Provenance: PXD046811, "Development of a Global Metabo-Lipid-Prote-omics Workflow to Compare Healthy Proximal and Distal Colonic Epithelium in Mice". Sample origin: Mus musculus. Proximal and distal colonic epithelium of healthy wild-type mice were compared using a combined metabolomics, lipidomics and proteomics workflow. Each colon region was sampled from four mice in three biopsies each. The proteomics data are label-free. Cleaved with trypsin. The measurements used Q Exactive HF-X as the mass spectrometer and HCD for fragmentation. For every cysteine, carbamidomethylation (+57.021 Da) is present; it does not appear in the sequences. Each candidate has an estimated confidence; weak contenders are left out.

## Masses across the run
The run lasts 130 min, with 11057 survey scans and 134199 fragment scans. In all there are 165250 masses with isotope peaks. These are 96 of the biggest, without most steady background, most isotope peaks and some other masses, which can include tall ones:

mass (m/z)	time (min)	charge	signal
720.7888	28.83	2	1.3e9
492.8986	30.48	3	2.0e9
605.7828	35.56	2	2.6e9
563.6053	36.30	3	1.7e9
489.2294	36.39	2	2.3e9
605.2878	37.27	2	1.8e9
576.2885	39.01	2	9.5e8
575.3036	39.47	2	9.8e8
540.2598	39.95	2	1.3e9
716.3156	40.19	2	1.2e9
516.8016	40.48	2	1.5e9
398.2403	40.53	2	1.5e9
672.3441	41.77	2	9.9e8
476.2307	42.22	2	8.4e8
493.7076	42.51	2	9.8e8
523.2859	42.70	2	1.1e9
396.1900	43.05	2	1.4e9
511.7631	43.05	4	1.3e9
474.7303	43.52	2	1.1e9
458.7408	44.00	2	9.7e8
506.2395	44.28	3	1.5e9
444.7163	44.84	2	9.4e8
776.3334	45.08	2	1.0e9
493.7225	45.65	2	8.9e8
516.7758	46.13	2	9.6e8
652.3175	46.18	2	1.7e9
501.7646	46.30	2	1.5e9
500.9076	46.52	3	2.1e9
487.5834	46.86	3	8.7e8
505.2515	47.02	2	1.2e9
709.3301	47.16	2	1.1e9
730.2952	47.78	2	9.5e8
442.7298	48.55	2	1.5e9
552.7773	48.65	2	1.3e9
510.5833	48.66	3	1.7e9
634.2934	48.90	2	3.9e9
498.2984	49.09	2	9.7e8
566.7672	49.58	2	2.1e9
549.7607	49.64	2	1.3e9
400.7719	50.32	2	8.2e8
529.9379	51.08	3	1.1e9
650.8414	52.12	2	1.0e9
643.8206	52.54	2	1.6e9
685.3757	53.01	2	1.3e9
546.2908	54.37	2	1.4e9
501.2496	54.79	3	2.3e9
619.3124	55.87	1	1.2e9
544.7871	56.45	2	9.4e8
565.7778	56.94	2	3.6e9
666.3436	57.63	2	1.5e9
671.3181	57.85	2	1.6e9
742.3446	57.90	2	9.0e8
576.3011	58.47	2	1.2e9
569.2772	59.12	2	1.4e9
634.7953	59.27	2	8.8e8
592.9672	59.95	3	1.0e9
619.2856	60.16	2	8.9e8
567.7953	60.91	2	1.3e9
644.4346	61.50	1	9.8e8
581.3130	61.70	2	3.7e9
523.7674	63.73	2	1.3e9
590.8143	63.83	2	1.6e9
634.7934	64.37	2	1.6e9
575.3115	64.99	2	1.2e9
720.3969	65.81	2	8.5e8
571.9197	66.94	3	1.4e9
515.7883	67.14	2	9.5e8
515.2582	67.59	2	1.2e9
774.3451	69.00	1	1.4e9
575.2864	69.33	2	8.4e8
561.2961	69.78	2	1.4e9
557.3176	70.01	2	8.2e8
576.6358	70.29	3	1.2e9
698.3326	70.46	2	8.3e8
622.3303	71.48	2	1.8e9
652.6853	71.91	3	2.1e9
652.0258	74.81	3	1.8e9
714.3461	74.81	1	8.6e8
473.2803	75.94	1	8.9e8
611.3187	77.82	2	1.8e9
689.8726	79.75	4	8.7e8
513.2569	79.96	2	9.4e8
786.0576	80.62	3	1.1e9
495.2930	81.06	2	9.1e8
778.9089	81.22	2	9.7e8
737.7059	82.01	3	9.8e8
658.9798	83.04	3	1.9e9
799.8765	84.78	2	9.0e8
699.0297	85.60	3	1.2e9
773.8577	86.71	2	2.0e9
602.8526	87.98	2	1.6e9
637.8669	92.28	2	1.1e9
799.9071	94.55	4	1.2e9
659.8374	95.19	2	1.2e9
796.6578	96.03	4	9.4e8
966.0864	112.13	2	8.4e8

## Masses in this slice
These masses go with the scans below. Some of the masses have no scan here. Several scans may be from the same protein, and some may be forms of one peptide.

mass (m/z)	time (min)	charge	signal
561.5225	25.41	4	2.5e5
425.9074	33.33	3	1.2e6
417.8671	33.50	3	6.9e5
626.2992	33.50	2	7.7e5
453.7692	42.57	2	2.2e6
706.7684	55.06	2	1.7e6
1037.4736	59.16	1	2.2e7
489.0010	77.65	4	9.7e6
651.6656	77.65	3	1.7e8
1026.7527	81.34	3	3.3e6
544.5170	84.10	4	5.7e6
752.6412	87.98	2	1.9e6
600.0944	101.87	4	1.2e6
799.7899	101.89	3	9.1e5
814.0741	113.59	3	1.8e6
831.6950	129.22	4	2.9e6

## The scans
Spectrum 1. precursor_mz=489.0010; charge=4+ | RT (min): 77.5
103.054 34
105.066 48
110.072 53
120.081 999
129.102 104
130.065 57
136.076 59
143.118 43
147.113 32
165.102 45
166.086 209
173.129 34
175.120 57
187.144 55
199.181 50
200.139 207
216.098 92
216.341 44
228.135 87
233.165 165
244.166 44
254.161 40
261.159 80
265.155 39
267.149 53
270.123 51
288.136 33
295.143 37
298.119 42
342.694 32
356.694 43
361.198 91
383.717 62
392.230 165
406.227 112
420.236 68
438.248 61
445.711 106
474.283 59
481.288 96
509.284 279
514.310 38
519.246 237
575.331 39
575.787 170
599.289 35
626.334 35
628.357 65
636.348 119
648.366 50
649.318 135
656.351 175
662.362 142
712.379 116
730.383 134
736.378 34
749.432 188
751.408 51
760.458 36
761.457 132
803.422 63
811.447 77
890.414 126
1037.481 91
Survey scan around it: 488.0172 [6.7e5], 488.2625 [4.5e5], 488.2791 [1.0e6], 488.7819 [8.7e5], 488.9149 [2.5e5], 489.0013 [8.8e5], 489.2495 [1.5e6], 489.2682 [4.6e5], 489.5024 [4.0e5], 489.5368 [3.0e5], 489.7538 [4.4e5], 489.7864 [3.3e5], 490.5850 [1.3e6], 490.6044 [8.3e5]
Annotation: y(1) +K 147.11, y(2) +P 244.17, y(4) +NR 514.31, y(6) +SE 730.38, y(7) +C 890.41, y(7)^2 445.71, y(8) +F 1037.48, y(8)^2 519.25, y(9)^2 +L 575.79, y(10)^2 +F 649.32, b(2) +RP 254.16, b(4) +PS 438.25, b(5) +A 509.28, b(6) +F 656.35, b(7) +F 803.42, y(1)-H2O 129.10, y(6)-H2O 712.38, y(6)-H2O^2 356.69, b(4)-H2O 420.24, a(5) 481.29, a(6) 628.36, internal FL-CO 233.17, internal FL 261.16, internal FF-CO 267.15, internal FF 295.14, immonium F 120.08
Top candidate: RPPSAFFLFCSENRPK, probability 99%

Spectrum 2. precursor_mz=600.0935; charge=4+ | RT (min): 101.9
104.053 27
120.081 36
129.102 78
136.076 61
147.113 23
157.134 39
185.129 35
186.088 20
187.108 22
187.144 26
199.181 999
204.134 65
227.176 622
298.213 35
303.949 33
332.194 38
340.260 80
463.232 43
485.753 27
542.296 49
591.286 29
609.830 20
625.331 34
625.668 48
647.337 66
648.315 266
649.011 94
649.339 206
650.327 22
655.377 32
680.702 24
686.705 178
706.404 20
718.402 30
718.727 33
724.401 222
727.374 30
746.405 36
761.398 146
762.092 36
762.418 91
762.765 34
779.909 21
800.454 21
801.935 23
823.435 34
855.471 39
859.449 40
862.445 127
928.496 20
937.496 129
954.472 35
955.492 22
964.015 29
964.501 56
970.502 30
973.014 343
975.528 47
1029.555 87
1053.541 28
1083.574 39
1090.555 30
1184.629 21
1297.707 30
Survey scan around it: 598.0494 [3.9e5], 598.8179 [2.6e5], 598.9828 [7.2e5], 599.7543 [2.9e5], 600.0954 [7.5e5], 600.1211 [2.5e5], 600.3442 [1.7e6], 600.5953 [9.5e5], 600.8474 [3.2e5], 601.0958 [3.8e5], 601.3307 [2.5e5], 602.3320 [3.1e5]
Annotation: y(1) +K 147.11, y(2) +G 204.13, y(3) +Q 332.19, y(4) +M 463.23, y(6) +GQ 648.32, y(7) +I 761.40, y(8) +T 862.45, y(9) +L 975.53, y(10) +D 1090.56, y(11)^2 +K 609.83, y(14)^2 +RLD 801.94, y(15)^2 +D 859.45, y(17)^2 +GV 937.50, y(17)^3 625.33, y(18)^2 +A 973.01, y(18)^3 649.01, y(19)^2 +L 1029.56, y(19)^3 686.71, y(20)^3 +L 724.40, y(21)^3 +L 762.09, b(2) +LL 227.18, b(3) +L 340.26, y(1)-H2O 129.10, y(2)-NH3 187.11, y(17)-H2O^2 928.50, y(18)-H2O^2 964.02, y(18)-NH3^2 964.50, a(2) 199.18, internal LA-CO 157.13, internal LA 185.13, internal GQ 186.09, internal LLA 298.21, immonium M 104.05, y(17)^3 iso1 625.67
Top candidate: LLLLAGVDRLDKDLTIGQMQGK, probability 99%
Another precursor seems to contribute: KGFEFTLMVVGESGLGK (3+), giving y(7) 647.34, y(8) 746.41, b(7) 823.44, b(8) 954.47, b(9) 1053.54

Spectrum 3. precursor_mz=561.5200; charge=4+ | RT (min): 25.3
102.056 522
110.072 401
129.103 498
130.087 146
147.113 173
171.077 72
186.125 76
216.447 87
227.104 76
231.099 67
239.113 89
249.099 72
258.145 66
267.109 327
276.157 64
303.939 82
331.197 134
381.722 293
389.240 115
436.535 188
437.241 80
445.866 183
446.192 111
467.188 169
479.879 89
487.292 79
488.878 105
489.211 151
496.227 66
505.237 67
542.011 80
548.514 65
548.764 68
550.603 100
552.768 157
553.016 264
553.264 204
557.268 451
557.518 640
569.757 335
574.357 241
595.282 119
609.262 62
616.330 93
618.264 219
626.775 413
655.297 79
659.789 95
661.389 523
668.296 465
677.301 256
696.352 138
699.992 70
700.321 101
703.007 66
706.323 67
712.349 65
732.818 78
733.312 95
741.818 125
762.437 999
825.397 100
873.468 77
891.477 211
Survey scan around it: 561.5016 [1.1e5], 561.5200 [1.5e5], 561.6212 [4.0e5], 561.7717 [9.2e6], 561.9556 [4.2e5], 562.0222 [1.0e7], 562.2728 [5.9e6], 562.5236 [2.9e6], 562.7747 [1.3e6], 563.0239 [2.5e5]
Annotation: nothing assigned
Top candidate: no reliable match
A peptide near this m/z would explain some peaks: HEAEKPETSENTETSGKIEK (4+), giving y(1) 147.11, b(2) 267.11, y(2) 276.16, y(3) 389.24, b(4) 467.19, y(5) 574.36, b(5) 595.28, y(6) 661.39, y(7) 762.44, y(8) 891.48

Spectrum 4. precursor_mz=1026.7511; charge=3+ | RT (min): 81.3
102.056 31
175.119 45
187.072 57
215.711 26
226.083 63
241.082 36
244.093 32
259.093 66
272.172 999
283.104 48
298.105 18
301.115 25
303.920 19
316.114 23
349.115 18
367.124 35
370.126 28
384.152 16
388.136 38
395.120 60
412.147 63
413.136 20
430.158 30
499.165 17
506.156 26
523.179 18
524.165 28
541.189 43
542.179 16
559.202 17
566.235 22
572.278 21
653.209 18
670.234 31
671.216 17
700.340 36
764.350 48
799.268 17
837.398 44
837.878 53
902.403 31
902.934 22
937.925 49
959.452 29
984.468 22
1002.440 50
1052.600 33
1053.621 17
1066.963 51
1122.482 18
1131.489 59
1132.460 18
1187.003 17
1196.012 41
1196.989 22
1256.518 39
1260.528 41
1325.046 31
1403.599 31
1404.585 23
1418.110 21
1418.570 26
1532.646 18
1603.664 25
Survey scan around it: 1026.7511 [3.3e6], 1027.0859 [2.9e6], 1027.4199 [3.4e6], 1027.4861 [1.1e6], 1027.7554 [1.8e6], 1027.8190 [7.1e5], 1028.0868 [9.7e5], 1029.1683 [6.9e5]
Annotation: y(1) +R 175.12, y(2) +P 272.17, y(5) +QGD 572.28, y(6) +Q 700.34, y(7) +H 837.40, y(8) +F 984.47, y(13)^2 764.35, y(14)^2 +F 837.88, y(15)^2 +E 902.40, y(16)^2 +A 937.93, y(17)^2 +E 1002.44, y(18)^2 +E 1066.96, y(19)^2 +E 1131.49, y(20)^2 +E 1196.01, y(21)^2 +E 1260.53, y(22)^2 +E 1325.05, b(2) +EN 244.09, b(3) +G 301.12, b(4) +E 430.16, b(5) +E 559.20, y(19)-H2O^2 1122.48, y(20)-H2O^2 1187.00, b(2)-H2O 226.08, b(3)-H2O 283.10, b(4)-H2O 412.15, b(4)-NH3 413.14, b(5)-H2O 541.19, b(5)-NH3 542.18, b(6)-H2O 670.23, b(6)-NH3 671.22, b(7)-H2O 799.27, a(1) 102.06, internal GE 187.07, internal EE-H2O 241.08, internal EE 259.09, internal GEE-H2O 298.11, internal GEE 316.11, internal EEE-H2O 370.13, internal EEE 388.14
Top candidate: ENGEEEEEEEAEFGEEDLFHQQGDPR, probability 99%

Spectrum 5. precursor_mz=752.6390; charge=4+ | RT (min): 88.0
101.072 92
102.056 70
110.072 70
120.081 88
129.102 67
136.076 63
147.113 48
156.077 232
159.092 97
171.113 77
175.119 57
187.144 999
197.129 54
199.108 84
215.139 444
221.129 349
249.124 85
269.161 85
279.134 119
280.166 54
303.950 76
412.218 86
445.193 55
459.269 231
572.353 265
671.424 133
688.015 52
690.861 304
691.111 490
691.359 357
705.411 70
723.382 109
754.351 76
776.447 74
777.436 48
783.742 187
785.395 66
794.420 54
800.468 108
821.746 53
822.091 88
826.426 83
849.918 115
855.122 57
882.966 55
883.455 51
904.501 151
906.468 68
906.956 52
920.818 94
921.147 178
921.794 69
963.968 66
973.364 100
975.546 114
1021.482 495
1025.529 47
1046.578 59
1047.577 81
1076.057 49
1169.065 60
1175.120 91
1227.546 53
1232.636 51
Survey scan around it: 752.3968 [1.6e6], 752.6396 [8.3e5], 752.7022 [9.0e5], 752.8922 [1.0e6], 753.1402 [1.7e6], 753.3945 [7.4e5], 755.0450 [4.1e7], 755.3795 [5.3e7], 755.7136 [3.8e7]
Annotation: y(1) +R 175.12, y(4) +GNL 459.27, y(5) +L 572.35, y(6) +V 671.42, y(7) +E 800.47, b(20)^2 1169.07, b(14)-H2O^2 794.42, a(1) 102.06, a(2) 215.14, immonium Q 101.07, immonium H 110.07
Top candidate: EIAEAIKN(deam)HEELKVDEETQEVLGNLR, probability 30%; else EIAEAIKNHEELKVDEETQEVLGNLR at M+1, probability 15%; else something else, probability 55%

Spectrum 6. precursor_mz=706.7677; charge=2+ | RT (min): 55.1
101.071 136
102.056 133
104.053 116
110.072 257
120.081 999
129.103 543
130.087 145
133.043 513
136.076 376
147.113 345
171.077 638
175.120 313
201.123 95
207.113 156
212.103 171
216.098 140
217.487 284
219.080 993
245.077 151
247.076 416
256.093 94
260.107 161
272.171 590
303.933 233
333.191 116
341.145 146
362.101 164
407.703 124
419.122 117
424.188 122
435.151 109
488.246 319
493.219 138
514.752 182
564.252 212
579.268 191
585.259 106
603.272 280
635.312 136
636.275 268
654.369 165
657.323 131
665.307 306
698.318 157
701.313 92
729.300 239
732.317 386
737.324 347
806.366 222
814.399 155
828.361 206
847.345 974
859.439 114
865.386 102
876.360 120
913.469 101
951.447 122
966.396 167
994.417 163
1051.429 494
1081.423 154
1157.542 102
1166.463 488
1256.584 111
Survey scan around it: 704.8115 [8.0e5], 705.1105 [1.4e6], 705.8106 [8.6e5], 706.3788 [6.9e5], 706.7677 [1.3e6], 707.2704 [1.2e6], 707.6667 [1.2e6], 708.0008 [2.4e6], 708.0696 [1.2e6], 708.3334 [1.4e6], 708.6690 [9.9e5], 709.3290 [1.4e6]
Annotation: y(1) +R 175.12, y(2) +P 272.17, y(4) +SE 488.25, y(5) +D 603.27, y(6) +E 732.32, y(7) +D 847.35, y(8) +F 994.42, y(9) +G 1051.43, y(10) +D 1166.46, b(2) +DM 247.08, b(3) +D 362.10, b(4) +G 419.12, y(5)-H2O 585.26, a(2) 219.08, internal DE 245.08, internal DGFD 435.15, immonium E 102.06, immonium M 104.05, immonium F 120.08
Top candidate: DMDGFDEDSEPR, probability 99%

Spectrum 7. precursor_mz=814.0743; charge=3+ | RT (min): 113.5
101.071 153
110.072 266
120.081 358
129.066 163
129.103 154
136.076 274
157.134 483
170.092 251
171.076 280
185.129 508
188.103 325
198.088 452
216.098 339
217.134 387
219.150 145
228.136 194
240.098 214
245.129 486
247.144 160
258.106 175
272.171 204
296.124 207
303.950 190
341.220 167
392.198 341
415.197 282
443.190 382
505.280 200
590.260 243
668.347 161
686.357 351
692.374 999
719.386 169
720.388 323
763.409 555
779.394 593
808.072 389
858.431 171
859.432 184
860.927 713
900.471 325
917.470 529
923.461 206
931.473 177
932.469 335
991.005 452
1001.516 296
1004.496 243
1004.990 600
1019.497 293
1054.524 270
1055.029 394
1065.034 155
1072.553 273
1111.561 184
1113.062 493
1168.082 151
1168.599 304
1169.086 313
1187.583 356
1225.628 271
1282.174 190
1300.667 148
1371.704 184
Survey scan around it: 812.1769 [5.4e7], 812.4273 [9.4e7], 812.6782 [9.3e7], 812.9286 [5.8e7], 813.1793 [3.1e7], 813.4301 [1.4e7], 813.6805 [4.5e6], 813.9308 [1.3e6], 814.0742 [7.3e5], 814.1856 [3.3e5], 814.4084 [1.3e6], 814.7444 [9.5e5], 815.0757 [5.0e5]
Annotation: y(6) 692.37, y(7) +A 763.41, y(8) +H 900.47, y(9) +T 1001.52, y(10) +A 1072.55, y(11) +D 1187.58, y(12) +I 1300.67, y(13) +A 1371.70, y(13)^2 686.36, y(14)^2 +W 779.39, y(15)^2 +Y 860.93, y(16)^2 +L 917.47, y(17)^2 +F 991.01, y(19)^2 +PF 1113.06, b(2) +QS 216.10, b(16)^2 923.46, b(18)^2 +VY 1054.52, y(2)-NH3 245.13, b(2)-H2O 198.09, b(3)-NH3 296.12, b(4)-NH3 443.19, b(5)-NH3 590.26, a(1) 101.07, a(2) 188.10, precursor-H2O^3 808.07, internal AI-CO 157.13, internal AI 185.13, internal PFF 392.20, internal PFFL 505.28, internal PFFLY 668.35, immonium H 110.07, immonium F 120.08, immonium Y 136.08, b(18)^2 iso1 1055.03
Top candidate: QSPFFLYWAIDATHAPVYASR, probability 99%

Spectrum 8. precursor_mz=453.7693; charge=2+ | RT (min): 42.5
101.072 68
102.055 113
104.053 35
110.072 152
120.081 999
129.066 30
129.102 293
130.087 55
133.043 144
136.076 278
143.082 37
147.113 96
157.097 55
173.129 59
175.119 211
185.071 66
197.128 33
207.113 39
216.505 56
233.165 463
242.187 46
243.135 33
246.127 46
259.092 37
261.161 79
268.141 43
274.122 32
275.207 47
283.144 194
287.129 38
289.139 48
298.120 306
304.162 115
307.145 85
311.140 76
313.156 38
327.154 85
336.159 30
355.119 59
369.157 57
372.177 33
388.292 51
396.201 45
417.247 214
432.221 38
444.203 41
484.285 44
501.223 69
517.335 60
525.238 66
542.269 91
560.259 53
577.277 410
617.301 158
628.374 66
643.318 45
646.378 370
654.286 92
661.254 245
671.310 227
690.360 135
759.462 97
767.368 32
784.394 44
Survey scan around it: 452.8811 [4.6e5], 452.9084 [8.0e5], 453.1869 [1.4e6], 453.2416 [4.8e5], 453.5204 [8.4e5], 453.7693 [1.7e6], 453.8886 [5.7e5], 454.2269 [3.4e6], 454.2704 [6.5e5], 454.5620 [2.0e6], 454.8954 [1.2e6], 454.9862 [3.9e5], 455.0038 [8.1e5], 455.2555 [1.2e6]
Annotation: y(1) +K 147.11, y(2) +K 275.21, y(3) +L 388.29, y(4) +E 517.34, y(5) +E 646.38, y(6) +I 759.46, b(2) +FI 261.16, y(1)-H2O 129.10, y(1)-NH3 130.09, y(5)-H2O 628.37, a(2) 233.17, internal IEE 372.18, immonium E 102.06, immonium F 120.08
Top candidate: FIEELKK, probability 98%
Another precursor seems to contribute: QRQEELCLER (3+), giving y(1) 175.12, y(2) 304.16, y(3) 417.25, b(4) 542.27, y(4) 577.28, b(5) 671.31, y(5) 690.36, b(6) 784.39

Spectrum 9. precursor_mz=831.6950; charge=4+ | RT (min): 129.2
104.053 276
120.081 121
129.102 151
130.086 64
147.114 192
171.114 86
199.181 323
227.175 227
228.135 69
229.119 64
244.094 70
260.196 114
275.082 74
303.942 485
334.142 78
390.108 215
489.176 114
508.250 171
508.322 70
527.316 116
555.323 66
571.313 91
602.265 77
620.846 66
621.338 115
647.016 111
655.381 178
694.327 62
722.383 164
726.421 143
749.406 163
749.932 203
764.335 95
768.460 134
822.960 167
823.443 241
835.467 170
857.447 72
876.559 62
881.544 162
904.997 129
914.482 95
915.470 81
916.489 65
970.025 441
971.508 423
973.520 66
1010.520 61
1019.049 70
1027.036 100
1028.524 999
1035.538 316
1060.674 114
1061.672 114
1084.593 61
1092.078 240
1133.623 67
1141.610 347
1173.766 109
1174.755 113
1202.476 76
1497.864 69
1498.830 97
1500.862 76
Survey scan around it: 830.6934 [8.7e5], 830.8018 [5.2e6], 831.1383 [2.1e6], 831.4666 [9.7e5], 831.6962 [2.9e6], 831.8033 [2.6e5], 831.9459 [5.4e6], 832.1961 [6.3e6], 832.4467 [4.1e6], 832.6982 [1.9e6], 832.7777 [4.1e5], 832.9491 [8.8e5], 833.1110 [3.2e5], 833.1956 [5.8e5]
Annotation: y(1) +K 147.11, y(2) +L 260.20, y(4) +TF 508.32, y(6) +AF 726.42, y(7) +M 857.45, y(8) +G 914.48, y(9) +G 971.51, y(10) +G 1028.52, y(11) +I 1141.61, y(11)^2 571.31, b(2) +VA 171.11, b(5) +DKI 527.32, b(6) +Q 655.38, b(7) +L 768.46, b(8) +I 881.54, b(10)^2 +NN 555.32, b(11)^2 +M 620.85, b(17)^2 970.03, b(17)^3 647.02, b(18)^2 +M 1035.54, b(19)^2 +I 1092.08, y(1)-H2O 129.10, y(1)-NH3 130.09, y(10)-H2O 1010.52, b(18)-NH3^2 1027.04, internal LI-CO 199.18, internal LI 227.18, internal IN 228.14, internal LD 229.12, internal NE 244.09, immonium M 104.05, immonium F 120.08
Top candidate: VADKIQLINNMLDKVNEMIIGGGMAFTFLK, probability 99%

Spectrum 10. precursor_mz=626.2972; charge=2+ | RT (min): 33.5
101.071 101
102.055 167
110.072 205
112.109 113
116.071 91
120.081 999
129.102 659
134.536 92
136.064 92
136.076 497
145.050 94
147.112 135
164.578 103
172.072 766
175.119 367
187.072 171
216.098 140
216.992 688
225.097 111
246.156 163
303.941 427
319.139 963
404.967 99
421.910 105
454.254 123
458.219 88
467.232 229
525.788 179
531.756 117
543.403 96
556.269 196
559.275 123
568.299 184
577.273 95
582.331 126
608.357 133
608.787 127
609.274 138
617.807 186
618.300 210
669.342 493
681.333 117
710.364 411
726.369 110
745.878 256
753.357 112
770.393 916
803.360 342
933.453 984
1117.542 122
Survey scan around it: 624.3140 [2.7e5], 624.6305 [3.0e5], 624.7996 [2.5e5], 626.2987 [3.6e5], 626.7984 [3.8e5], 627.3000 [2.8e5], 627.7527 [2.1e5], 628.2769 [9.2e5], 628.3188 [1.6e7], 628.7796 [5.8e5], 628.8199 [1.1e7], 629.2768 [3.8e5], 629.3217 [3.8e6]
Annotation: y(1) +R 175.12, y(2) +A 246.16, y(4) +AH 454.25, y(5) +N 568.30, y(6) +T 669.34, y(7) +T 770.39, y(8) +Y 933.45, y(8)^2 467.23, b(2) +NG 172.07, b(3) +F 319.14, y(7)-NH3 753.36, y(8)-H2O^2 458.22, y(9)-H2O^2 531.76, internal TN 216.10, immonium H 110.07, immonium F 120.08, immonium Y 136.08
Top candidate: NGFYTTNAHAR, probability 99%

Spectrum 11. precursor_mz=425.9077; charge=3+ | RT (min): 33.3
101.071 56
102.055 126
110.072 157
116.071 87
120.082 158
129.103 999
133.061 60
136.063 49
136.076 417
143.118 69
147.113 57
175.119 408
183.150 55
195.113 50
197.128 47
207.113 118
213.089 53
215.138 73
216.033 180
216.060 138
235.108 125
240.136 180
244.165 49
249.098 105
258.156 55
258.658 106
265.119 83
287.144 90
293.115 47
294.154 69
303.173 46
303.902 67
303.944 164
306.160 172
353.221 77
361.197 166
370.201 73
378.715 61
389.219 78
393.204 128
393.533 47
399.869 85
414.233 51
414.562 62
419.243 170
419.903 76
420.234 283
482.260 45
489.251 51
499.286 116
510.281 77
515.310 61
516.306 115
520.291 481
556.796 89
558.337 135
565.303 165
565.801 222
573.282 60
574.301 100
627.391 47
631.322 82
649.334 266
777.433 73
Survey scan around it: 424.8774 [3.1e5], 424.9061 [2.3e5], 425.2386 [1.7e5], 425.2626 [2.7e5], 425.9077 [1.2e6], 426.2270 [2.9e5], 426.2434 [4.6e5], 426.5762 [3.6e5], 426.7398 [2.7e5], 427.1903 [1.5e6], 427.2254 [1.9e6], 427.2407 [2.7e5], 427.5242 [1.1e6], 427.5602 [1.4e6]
Annotation: y(1) +R 175.12, y(2) +M 306.16, y(3) +L 419.24, y(4) +T 520.29, y(5) +E 649.33, y(6) +K 777.43, y(6)^2 389.22, y(8)^2 +LE 510.28, b(4) 499.29, b(5) +K 627.39, b(6)^2 +E 378.72, y(5)-H2O 631.32, y(9)-H2O^2 565.30, y(9)-NH3^2 565.80, b(2)-NH3 240.14, b(3)-NH3 353.22, b(4)-NH3 482.26, b(6)-NH3^2 370.20, precursor-H2O^3 419.90, precursor-NH3^3 420.23, immonium Q 101.07, immonium E 102.06
Top candidate: KQLEKETLMR, probability 99%

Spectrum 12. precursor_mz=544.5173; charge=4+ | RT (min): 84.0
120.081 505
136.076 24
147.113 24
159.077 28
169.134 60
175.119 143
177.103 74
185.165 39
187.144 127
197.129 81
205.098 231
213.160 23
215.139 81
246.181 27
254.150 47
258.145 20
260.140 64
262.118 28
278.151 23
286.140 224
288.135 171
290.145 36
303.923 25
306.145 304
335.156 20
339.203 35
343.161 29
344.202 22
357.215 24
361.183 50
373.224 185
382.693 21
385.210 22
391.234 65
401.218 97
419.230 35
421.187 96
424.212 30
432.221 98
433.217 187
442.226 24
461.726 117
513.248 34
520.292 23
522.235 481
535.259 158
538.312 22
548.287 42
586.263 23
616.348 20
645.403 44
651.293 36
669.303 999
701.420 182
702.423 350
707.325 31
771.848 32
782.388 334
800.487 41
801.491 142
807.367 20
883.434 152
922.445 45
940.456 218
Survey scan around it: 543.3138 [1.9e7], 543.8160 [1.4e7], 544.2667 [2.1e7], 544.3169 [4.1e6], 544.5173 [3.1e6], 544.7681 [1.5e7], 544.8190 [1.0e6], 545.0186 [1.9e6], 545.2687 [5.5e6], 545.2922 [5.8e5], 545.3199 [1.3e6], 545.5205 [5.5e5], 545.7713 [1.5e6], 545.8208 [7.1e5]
Annotation: y(1) +R 175.12, y(3) +GE 361.18, y(4) +A 432.22, y(6) +AL 616.35, b(9) 922.45, b(9)^2 461.73, b(11)-NH3^2 586.26, b(13)-NH3^2 707.33, b(14)-NH3^2 771.85, b(15)-NH3^2 807.37
Top candidate: QASAAENHIHELEEALAGER, probability 90%
Another precursor seems to contribute: FGTLFTMDR (2+), giving b(2) 205.10, y(2) 290.15, b(3) 306.15, b(4) 419.23, y(3) 421.19, y(4) 522.24, y(5) 669.30, y(6) 782.39, y(7) 883.43, y(8) 940.46

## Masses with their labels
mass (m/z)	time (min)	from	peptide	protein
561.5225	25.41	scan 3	not assigned	-
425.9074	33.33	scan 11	KQLEKETLMR	Lmnb2
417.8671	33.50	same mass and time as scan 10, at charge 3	NGFYTTNAHAR	Galns
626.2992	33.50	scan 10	NGFYTTNAHAR	Galns
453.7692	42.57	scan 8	FIEELKK	Ptp4a1 (or a close relative)
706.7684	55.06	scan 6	DMDGFDEDSEPR	Sdf4
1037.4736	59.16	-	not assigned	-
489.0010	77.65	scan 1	RPPSAFFLFCSENRPK	Hmgb2
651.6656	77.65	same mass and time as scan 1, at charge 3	RPPSAFFLFCSENRPK	Hmgb2
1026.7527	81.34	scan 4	ENGEEEEEEEAEFGEEDLFHQQGDPR	Lmnb2
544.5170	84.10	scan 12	QASAAENHIHELEEALAGER	Lmnb2
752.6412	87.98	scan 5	EIAEAIKN(deam)HEELKVDEETQEVLGNLR (only a guess)	Sdf4, if the peptide is right
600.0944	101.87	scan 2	LLLLAGVDRLDKDLTIGQMQGK	Ppme1
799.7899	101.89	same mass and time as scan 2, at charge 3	LLLLAGVDRLDKDLTIGQMQGK	Ppme1
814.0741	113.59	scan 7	QSPFFLYWAIDATHAPVYASR	Galns
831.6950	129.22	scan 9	VADKIQLINNMLDKVNEMIIGGGMAFTFLK	Pgk1

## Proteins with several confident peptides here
- Scans 4, 11 and 12: 3 peptides of Lamin-B2 (Lmnb2, P21619). These scans cover residues 174-183, 305-324 and 562-587 of its 596 residues.
- Scans 7 and 10: 2 peptides of N-acetylgalactosamine-6-sulfatase (Galns, Q571E4). These scans cover residues 92-102 and 221-241 of its 520 residues.